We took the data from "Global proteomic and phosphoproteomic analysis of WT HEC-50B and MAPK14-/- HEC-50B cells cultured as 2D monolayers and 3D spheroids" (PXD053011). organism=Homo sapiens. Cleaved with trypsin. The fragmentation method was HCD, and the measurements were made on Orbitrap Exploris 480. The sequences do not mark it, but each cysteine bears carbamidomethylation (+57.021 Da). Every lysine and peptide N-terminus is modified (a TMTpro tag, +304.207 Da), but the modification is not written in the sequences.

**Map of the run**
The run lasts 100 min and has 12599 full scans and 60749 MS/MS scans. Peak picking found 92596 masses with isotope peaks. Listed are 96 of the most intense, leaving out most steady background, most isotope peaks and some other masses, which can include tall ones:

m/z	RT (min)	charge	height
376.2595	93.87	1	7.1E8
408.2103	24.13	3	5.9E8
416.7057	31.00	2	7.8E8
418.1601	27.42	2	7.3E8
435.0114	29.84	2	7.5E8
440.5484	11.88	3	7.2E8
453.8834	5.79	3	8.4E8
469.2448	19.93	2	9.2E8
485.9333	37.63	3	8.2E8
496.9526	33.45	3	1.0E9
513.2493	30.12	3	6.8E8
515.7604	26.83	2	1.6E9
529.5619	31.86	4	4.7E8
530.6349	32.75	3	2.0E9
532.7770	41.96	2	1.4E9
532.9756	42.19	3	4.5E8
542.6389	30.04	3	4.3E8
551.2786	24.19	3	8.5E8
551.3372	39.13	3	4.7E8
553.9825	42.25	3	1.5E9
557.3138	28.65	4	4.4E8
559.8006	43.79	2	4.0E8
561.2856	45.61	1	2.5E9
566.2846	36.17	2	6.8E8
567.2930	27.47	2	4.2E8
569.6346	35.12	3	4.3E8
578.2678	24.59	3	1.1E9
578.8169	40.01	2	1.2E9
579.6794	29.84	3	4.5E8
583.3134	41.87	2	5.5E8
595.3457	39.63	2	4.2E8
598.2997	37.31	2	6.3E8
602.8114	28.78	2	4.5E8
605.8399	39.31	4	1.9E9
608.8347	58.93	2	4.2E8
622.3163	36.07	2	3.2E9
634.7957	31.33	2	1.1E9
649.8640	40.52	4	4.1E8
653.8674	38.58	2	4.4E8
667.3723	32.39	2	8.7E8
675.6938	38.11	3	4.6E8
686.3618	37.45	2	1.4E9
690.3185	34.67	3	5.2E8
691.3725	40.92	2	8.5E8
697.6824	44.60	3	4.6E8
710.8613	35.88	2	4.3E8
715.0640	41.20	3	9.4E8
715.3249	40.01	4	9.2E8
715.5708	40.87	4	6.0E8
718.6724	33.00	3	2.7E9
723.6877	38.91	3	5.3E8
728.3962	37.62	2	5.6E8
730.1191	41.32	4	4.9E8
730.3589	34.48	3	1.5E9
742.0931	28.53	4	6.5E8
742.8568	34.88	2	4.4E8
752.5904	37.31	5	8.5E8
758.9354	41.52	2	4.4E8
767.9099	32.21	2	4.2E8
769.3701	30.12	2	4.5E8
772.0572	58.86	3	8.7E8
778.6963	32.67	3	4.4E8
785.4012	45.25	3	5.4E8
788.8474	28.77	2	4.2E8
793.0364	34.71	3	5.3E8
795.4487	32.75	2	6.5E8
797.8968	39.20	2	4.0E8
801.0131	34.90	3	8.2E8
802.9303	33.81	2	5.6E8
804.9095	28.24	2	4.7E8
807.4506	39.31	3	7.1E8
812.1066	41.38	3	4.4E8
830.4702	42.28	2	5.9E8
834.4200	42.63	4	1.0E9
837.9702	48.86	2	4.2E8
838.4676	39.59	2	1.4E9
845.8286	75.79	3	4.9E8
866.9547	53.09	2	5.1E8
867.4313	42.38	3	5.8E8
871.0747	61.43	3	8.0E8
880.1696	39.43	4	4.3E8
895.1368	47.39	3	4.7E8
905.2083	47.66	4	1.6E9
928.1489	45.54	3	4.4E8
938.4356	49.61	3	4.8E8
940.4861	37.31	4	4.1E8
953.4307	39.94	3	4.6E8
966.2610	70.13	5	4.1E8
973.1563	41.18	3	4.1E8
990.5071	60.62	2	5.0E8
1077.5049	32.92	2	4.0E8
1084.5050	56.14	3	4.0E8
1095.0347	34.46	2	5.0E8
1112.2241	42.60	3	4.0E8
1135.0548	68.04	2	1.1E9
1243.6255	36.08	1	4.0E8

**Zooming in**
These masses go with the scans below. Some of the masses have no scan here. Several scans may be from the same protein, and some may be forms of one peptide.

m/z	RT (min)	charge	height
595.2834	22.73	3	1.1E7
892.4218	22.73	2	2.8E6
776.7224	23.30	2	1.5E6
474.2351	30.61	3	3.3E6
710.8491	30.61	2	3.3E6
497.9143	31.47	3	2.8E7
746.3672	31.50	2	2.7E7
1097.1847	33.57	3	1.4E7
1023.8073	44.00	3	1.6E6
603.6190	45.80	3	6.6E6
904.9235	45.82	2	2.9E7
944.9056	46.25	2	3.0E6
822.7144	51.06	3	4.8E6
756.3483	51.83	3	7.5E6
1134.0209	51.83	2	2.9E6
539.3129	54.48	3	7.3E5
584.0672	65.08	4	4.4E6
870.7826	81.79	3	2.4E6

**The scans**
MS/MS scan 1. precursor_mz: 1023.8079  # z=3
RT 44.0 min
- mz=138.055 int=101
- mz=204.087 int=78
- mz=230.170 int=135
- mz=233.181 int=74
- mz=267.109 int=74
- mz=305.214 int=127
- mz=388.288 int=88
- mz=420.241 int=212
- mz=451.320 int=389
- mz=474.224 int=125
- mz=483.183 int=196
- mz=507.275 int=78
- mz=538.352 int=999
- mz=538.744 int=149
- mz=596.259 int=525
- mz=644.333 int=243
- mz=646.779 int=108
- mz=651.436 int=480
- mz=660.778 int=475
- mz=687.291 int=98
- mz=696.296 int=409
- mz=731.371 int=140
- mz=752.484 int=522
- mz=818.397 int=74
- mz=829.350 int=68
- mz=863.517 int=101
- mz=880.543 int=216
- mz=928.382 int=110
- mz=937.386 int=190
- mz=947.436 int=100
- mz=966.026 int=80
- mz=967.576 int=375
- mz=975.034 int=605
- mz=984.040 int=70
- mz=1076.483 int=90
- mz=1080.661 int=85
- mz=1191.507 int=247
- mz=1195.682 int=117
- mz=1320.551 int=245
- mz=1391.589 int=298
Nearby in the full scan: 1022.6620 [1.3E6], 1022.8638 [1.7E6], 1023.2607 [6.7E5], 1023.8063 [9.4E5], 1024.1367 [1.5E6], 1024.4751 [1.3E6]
What each peak is: 305.214 is tag ion | 420.241 is b(1) | 451.320 is y(1) | 474.224 is b(6)++ | 507.275 is b(2) | 538.352 is y(2) | 538.744 is b(7)++ | 596.259 is b(8)++ | 644.333 is b(3) | 651.436 is y(3) | 660.778 is b(9)++ | 687.291 is b(10)-H2O++ | 696.296 is b(10)++ | 731.371 is b(4) | 752.484 is y(4) | 818.397 is b(5) | 863.517 is y(5)-NH3 | 880.543 is y(5) | 947.436 is b(6) | 967.576 is y(6) | 1076.483 is b(7) | 1080.661 is y(7) | 1191.507 is b(8) | 1195.682 is y(8) | 1320.551 is b(9) | 1391.589 is b(10)
Putative IDs:
#1 DSHSSEEDEASS[Phospho]QTDLSQTISK (tentative)
#2 DSHSSEEDEAS[Phospho]SQTDLSQTISK (doubtful)
#3 DSHSSEEDEASSQT[Phospho]DLSQTISK (doubtful)
Positional isomers that this scan does not fully resolve.

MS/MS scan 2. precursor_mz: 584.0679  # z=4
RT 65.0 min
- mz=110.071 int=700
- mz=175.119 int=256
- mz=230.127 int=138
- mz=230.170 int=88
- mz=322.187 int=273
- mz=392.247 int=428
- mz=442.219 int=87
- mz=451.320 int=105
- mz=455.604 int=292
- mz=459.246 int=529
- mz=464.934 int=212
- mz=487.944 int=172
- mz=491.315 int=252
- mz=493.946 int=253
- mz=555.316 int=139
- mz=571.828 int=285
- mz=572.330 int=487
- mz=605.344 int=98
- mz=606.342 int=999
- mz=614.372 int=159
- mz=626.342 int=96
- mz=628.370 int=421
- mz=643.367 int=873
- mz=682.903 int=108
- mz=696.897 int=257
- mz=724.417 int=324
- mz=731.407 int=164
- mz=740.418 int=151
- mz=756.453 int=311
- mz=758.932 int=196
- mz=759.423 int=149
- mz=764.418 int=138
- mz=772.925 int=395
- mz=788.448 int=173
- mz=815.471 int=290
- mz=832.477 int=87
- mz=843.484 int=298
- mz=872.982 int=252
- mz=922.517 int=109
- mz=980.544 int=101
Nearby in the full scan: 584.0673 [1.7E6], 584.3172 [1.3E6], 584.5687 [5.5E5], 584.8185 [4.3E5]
What each peak is: 110.071 is immonium H | 175.119 is y(1) | 230.127 is y(3)++ | 322.187 is y(2) | 392.247 is b(1) | 442.219 is y(3)-NH3 | 459.246 is y(3) | 491.315 is b(2) | 571.828 is b(8)-H3PO4++ | 572.330 is y(4) | 606.342 is b(3) | 626.342 is y(5)-NH3 | 628.370 is b(9)-H3PO4++ | 643.367 is y(5) | 696.897 is b(10)-H3PO4++ | 724.417 is y(12)++ | 740.418 is b(11)-H3PO4++ | 756.453 is y(6) | 758.932 is y(13)-H3PO4++ | 788.448 is b(5)-H3PO4 | 815.471 is y(14)-H3PO4++ | 832.477 is b(13)-H3PO4++ | 843.484 is y(7) | 872.982 is y(15)-H3PO4++ | 922.517 is y(16)-H3PO4++ | 980.544 is y(8)
Putative IDs:
#1 SVDIS[Phospho]PTRLHSLALHFR (confident)

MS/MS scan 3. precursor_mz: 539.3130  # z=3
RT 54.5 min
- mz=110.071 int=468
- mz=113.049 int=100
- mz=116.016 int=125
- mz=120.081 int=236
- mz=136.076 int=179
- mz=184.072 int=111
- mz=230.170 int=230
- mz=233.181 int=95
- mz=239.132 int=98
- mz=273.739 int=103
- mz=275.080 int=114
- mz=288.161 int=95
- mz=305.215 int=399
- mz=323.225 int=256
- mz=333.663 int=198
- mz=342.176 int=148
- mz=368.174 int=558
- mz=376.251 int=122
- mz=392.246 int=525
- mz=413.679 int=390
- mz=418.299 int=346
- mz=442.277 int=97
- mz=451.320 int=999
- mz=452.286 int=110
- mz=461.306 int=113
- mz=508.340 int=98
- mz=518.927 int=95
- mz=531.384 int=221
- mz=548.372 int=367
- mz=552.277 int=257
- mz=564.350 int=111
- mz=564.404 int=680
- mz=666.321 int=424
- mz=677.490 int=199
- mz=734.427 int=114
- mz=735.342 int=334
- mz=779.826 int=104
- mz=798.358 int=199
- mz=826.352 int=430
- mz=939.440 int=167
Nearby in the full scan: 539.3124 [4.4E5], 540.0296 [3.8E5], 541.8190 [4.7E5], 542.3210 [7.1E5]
What each peak is: 305.215 is tag ion | 392.246 is b(1) | 451.320 is y(1) | 552.277 is b(2) | 564.404 is y(2) | 666.321 is b(3) | 677.490 is y(3) | 798.358 is a(4) | 826.352 is b(4) | 939.440 is b(5)
Putative IDs:
#1 SCNCLLLK (confident)

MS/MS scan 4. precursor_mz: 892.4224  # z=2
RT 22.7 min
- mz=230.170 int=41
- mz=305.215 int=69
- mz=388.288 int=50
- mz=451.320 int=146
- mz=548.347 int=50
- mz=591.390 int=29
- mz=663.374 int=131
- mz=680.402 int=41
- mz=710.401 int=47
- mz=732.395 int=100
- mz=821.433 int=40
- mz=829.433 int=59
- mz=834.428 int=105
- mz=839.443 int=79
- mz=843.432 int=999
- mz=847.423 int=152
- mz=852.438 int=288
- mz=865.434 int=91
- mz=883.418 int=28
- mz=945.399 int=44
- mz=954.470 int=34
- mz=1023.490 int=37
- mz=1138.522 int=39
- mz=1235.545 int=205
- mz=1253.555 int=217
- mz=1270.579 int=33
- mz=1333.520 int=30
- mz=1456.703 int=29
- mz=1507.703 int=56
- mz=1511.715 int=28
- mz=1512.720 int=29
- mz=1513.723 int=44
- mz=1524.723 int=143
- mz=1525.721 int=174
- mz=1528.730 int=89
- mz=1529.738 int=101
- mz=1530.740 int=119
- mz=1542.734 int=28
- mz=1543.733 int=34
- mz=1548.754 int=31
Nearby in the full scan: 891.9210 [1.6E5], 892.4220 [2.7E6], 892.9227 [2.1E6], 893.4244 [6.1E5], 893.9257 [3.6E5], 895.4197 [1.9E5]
What each peak is: 305.215 is tag ion | 451.320 is y(1) | 548.347 is b(2) | 663.374 is b(3) | 710.401 is y(4) | 732.395 is b(4)-H3PO4 | 821.433 is y(5)-H2O | 839.443 is y(5) | 843.432 is precursor-H3PO4++ | 847.423 is b(5)-H3PO4 | 883.418 is precursor-H2O++ | 945.399 is b(5) | 954.470 is y(6) | 1023.490 is y(7)-H3PO4 | 1138.522 is y(8)-H3PO4 | 1235.545 is b(9)-H3PO4 | 1333.520 is b(9)
Putative IDs:
#1 SRDS[Phospho]DESGDK (confident)

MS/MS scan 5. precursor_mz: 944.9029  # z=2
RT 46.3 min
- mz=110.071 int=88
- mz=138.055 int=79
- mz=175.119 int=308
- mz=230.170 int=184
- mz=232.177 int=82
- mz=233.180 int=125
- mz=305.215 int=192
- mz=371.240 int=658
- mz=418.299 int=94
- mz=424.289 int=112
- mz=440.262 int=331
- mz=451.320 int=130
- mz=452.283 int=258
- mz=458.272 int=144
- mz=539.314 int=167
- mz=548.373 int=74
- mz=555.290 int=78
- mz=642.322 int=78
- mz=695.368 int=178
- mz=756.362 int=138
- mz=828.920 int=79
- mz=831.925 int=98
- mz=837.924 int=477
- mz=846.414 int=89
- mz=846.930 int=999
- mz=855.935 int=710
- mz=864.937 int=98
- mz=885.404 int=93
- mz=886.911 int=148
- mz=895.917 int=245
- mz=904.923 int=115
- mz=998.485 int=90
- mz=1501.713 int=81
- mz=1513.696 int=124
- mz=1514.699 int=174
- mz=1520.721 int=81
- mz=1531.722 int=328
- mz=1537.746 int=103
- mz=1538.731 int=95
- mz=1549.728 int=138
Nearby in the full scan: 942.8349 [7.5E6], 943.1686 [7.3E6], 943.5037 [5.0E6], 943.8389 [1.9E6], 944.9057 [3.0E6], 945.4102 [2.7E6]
What each peak is: 175.119 is y(1) | 305.215 is tag ion | 371.240 is y(3) | 424.289 is a(1) | 440.262 is y(4)-H3PO4 | 452.283 is b(1) | 539.314 is b(2) | 555.290 is y(5)-H3PO4 | 642.322 is y(6)-H3PO4 | 695.368 is b(4)-H3PO4 | 756.362 is y(7)-H3PO4 | 885.404 is y(8)-H3PO4 | 895.917 is precursor-H3PO4++ | 998.485 is y(9)-H3PO4
Putative IDs:
#1 FSSS[Phospho]IENSDS[Phospho]PVR (tentative)
#2 FSS[Phospho]SIENSDS[Phospho]PVR (doubtful)
Positional isomers that this scan does not fully resolve.

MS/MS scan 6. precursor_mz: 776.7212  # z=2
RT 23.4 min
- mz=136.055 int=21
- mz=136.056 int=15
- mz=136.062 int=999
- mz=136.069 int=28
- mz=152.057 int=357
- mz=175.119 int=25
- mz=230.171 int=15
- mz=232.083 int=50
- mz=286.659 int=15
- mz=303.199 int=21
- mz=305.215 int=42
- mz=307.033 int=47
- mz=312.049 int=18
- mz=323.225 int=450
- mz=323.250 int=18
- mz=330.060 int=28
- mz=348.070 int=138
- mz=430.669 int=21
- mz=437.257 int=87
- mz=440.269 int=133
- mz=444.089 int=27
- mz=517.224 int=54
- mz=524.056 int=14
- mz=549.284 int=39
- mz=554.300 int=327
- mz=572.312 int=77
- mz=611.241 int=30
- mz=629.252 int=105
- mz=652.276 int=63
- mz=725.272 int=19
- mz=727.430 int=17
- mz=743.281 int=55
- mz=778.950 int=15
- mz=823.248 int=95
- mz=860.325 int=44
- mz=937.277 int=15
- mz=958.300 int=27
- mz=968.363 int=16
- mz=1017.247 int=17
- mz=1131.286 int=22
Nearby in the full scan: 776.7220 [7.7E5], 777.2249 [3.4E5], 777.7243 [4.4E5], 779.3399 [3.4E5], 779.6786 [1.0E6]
What each peak is: nothing assigned
Putative IDs: unknown

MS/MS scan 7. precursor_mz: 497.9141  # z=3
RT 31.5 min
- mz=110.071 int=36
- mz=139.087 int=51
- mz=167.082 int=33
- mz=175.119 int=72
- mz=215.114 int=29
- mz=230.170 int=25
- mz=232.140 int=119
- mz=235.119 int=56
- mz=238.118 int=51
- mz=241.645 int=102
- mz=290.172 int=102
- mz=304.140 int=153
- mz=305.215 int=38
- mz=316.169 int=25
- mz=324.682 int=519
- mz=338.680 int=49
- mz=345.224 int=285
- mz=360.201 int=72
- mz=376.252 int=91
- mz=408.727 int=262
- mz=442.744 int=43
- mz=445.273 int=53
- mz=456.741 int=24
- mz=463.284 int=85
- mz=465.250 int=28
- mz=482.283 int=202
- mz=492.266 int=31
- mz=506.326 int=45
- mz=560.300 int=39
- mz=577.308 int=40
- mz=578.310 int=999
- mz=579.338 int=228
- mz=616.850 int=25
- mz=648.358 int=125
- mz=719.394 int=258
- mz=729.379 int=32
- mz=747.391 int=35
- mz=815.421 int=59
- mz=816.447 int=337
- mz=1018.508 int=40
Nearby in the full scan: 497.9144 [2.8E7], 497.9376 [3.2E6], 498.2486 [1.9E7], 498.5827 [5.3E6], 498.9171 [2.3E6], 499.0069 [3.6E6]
What each peak is: 110.071 is immonium H | 175.119 is y(1) | 215.114 is y(2)-NH3 | 232.140 is y(2) | 235.119 is int. PH | 241.645 is y(4)++ | 290.172 is y(5)++ | 305.215 is tag ion | 324.682 is y(6)-H3PO4++ | 345.224 is y(3) | 360.201 is y(7)-H3PO4++ | 376.252 is b(1) | 408.727 is y(8)-H3PO4++ | 445.273 is b(2)-H2O | 463.284 is b(2) | 482.283 is y(4) | 560.300 is b(3)-H2O | 578.310 is b(3) | 579.338 is y(5) | 648.358 is y(6)-H3PO4 | 719.394 is y(7)-H3PO4 | 815.421 is b(6)-H3PO4 | 816.447 is y(8)-H3PO4 | 1018.508 is y(10)-H3PO4
Putative IDs:
#1 ASDPAS[Phospho]PHIGR (confident)

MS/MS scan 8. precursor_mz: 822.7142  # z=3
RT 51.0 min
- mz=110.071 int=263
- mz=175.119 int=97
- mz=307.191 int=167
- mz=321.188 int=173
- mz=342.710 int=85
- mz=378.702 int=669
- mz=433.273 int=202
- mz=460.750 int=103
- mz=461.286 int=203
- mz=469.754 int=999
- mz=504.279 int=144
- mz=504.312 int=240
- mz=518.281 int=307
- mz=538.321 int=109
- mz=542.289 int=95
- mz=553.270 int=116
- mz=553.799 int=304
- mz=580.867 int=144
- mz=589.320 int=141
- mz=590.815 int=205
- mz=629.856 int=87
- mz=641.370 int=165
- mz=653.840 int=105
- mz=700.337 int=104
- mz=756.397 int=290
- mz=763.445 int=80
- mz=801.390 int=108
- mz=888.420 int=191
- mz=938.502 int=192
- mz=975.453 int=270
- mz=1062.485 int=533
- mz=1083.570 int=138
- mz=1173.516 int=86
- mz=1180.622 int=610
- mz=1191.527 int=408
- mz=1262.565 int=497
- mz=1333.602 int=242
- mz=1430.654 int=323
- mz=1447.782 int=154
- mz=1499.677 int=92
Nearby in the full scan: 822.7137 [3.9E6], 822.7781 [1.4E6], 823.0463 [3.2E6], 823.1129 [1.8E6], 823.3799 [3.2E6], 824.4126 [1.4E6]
What each peak is: 110.071 is immonium H | 175.119 is y(1) | 321.188 is b(3)++ | 378.702 is b(4)++ | 433.273 is b(1) | 469.754 is b(6)-H3PO4++ | 504.312 is b(2) | 518.281 is b(7)-H3PO4++ | 553.270 is y(5) | 553.799 is b(8)-H3PO4++ | 589.320 is b(9)-H3PO4++ | 641.370 is b(3) | 653.840 is b(10)-H3PO4++ | 700.337 is y(6) | 756.397 is b(4) | 801.390 is y(7) | 888.420 is y(8) | 938.502 is b(6)-H3PO4 | 975.453 is y(9) | 1062.485 is y(10) | 1173.516 is y(11)-H2O | 1191.527 is y(11) | 1262.565 is y(12) | 1333.602 is y(13) | 1430.654 is y(14) | 1499.677 is y(15)-H3PO4
Putative IDs:
#1 QAHDLS[Phospho]PAAESSSTFSFSGR (confident)

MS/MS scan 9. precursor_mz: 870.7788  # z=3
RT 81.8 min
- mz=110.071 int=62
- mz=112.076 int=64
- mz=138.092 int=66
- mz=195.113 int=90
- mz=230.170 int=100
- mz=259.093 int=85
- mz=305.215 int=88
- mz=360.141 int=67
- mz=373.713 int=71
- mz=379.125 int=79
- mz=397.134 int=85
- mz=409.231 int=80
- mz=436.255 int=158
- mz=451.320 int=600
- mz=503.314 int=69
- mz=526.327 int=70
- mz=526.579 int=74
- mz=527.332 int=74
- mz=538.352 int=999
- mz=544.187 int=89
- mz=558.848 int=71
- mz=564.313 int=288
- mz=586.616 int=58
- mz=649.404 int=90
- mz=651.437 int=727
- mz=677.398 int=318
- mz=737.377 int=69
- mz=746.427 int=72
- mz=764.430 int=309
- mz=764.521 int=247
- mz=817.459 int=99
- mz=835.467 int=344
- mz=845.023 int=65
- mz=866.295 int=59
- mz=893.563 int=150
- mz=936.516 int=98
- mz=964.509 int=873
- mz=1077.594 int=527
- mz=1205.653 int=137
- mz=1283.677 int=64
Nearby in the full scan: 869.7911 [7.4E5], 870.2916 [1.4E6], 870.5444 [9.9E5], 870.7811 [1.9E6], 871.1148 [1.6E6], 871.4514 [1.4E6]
What each peak is: 259.093 is int. EE | 305.215 is tag ion | 360.141 is int. TEE | 436.255 is b(1) | 451.320 is y(1) | 538.352 is y(2) | 564.313 is b(2) | 649.404 is a(3) | 651.437 is y(3) | 677.398 is b(3) | 764.430 is b(4) | 764.521 is y(4) | 817.459 is b(5)-H2O | 835.467 is b(5) | 893.563 is y(5) | 936.516 is a(6) | 964.509 is b(6) | 1077.594 is b(7) | 1205.653 is b(8)
Putative IDs:
#1 MQLSAELQS[Phospho]DTEEILSK (tentative)
#2 MQLSAELQSDT[Phospho]EEILSK (tentative)
Positional isomers that this scan does not fully resolve.

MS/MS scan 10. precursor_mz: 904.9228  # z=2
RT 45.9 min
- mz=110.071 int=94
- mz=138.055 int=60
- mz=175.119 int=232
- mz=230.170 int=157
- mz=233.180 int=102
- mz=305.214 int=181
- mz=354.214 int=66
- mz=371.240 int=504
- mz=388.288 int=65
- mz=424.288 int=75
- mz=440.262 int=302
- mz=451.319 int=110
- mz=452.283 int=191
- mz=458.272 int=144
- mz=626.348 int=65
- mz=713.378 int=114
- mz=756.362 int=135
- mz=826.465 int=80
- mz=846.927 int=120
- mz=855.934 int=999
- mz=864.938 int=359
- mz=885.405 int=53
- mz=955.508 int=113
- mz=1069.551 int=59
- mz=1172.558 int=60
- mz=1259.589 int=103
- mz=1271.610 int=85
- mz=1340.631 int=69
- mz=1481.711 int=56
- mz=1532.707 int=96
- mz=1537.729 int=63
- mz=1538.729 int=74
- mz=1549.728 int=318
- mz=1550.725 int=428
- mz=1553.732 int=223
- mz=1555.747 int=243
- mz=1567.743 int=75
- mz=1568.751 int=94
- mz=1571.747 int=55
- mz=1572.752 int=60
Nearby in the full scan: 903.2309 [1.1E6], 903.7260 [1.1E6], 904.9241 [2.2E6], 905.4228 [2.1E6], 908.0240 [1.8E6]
What each peak is: 175.119 is y(1) | 305.214 is tag ion | 354.214 is y(3)-NH3 | 371.240 is y(3) | 424.288 is a(1) | 440.262 is y(4)-H3PO4 | 452.283 is b(1) | 626.348 is b(3) | 713.378 is b(4) | 756.362 is y(7)-H3PO4 | 826.465 is b(5) | 855.934 is precursor-H3PO4++ | 885.405 is y(8)-H3PO4 | 955.508 is b(6) | 1069.551 is b(7) | 1172.558 is y(11)-H3PO4 | 1259.589 is y(12)-H3PO4 | 1271.610 is b(9) | 1340.631 is b(10)-H3PO4
Putative IDs:
#1 FSSSIENSDS[Phospho]PVR (fairly confident)

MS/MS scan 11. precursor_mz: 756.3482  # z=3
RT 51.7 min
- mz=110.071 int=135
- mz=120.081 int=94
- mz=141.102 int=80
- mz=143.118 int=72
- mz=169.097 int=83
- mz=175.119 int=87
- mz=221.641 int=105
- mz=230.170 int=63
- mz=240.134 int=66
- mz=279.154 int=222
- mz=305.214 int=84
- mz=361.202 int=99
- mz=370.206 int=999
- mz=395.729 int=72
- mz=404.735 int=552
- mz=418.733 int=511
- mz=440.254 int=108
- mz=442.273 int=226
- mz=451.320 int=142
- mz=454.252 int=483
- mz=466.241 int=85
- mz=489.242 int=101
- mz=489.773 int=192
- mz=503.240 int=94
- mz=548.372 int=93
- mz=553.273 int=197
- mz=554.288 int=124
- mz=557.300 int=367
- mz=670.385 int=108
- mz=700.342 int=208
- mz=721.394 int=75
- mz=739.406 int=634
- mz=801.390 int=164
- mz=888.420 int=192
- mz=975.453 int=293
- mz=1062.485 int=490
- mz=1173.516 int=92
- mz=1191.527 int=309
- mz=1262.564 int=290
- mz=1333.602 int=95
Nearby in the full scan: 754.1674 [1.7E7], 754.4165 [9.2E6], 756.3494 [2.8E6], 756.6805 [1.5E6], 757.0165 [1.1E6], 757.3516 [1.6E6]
Relative to scan 8, the neutral mass is about 199.10 Da lighter. The peaks in common include scan 8's y(6), y(7), y(8), y(9), y(10), y(11), y(12) and y(13). Shifted by that mass, divided by the ion's charge: scan 8's b(3) to 442.273 (b(1) here), b(3)++ to 221.641 (b(1)++ here), b(4) to 557.300 (b(2) here), b(4)++ to 279.154 (b(2)++ here).
What each peak is: 110.071 is immonium H | 120.081 is immonium F | 141.102 is int. PA-CO | 169.097 is int. PA | 175.119 is y(1) | 221.641 is b(1)++ | 240.134 is int. PAA | 279.154 is b(2)++ | 305.214 is tag ion | 370.206 is b(4)-H3PO4++ | 418.733 is b(5)-H3PO4++ | 442.273 is b(1) | 454.252 is b(6)-H3PO4++ | 466.241 is y(4) | 489.773 is b(7)-H3PO4++ | 503.240 is b(6)++ | 553.273 is y(5) | 554.288 is b(8)-H3PO4++ | 557.300 is b(2) | 670.385 is b(3) | 700.342 is y(6) | 739.406 is b(4)-H3PO4 | 801.390 is y(7) | 888.420 is y(8) | 975.453 is y(9) | 1062.485 is y(10) | 1173.516 is y(11)-H2O | 1191.527 is y(11) | 1262.564 is y(12) | 1333.602 is y(13)
Putative IDs:
#1 HDLS[Phospho]PAAESSSTFSFSGR (confident)

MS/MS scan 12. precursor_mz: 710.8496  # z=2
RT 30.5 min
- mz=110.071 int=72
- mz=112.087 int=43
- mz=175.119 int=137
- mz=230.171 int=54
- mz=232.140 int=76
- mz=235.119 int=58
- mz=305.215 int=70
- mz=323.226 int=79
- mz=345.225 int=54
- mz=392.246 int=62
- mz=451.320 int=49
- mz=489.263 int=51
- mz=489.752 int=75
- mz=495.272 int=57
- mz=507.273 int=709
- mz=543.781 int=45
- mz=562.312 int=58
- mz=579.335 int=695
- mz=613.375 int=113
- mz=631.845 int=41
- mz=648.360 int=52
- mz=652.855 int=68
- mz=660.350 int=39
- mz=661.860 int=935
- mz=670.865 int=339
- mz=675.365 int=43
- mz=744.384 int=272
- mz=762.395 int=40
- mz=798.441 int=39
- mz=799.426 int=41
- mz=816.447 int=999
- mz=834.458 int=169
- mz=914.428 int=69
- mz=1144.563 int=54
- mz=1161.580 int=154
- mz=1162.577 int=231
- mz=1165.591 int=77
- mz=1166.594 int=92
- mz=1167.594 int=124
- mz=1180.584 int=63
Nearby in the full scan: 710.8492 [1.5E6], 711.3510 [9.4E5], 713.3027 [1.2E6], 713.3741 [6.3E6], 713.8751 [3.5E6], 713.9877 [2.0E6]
Against scan 7, this peptide measures about 71.04 Da lighter. Recurring here: that scan's y(1), y(2), y(3) and y(5). Moved by the same mass: that scan's b(2) to 392.246 (b(1) here), b(3) to 507.273 (b(2) here).
What each peak is: 110.071 is immonium H | 112.087 is immonium R-NH3 | 175.119 is y(1) | 232.140 is y(2) | 235.119 is int. PH | 305.215 is tag ion | 345.225 is y(3) | 392.246 is b(1) | 489.263 is b(2)-H2O | 489.752 is b(7)-H3PO4++ | 507.273 is b(2) | 562.312 is y(5)-NH3 | 579.335 is y(5) | 648.360 is y(6)-H3PO4 | 661.860 is precursor-H3PO4++ | 675.365 is b(4) | 744.384 is b(5)-H3PO4 | 816.447 is y(8)-H3PO4 | 914.428 is y(8)
Putative IDs:
#1 SDPAS[Phospho]PHIGR (confident)

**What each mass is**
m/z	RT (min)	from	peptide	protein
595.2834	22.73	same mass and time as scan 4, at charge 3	SRDS[Phospho]DESGDK	TOR1AIP1
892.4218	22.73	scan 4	SRDS[Phospho]DESGDK	TOR1AIP1
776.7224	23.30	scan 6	not assigned	-
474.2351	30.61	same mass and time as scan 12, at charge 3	SDPAS[Phospho]PHIGR	SVIL
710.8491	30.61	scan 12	SDPAS[Phospho]PHIGR	SVIL
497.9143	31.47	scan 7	ASDPAS[Phospho]PHIGR	SVIL
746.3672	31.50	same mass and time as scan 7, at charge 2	ASDPAS[Phospho]PHIGR	SVIL
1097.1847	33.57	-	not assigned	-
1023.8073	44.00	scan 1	DSHSSEEDEASS[Phospho]QTDLSQTISK (site uncertain)	TOR1AIP1
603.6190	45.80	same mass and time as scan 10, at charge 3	FSSSIENSDS[Phospho]PVR	SVIL
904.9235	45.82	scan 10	FSSSIENSDS[Phospho]PVR	SVIL
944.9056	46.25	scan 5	FSSS[Phospho]IENSDS[Phospho]PVR (site uncertain)	SVIL
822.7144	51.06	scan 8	QAHDLS[Phospho]PAAESSSTFSFSGR	SVIL
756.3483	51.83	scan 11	HDLS[Phospho]PAAESSSTFSFSGR	SVIL
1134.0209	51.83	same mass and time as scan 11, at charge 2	HDLS[Phospho]PAAESSSTFSFSGR	SVIL
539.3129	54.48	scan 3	SCNCLLLK	ENO1
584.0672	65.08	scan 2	SVDIS[Phospho]PTRLHSLALHFR	FRMD4A
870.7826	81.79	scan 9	MQLSAELQS[Phospho]DTEEILSK (site uncertain)	SNRNP200

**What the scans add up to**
- Scans 1 and 4: 2 peptides of Torsin-1A-interacting protein 1 (TOR1AIP1, Q5JTV8). These scans cover residues 153-174 and 239-248 of its 583 residues.
- Scans 5, 7, 8, 10, 11 and 12: 5 peptides of Supervillin (SVIL, O95425). These scans cover residues 45-55, 216-235 and 911-923 of its 2214 residues.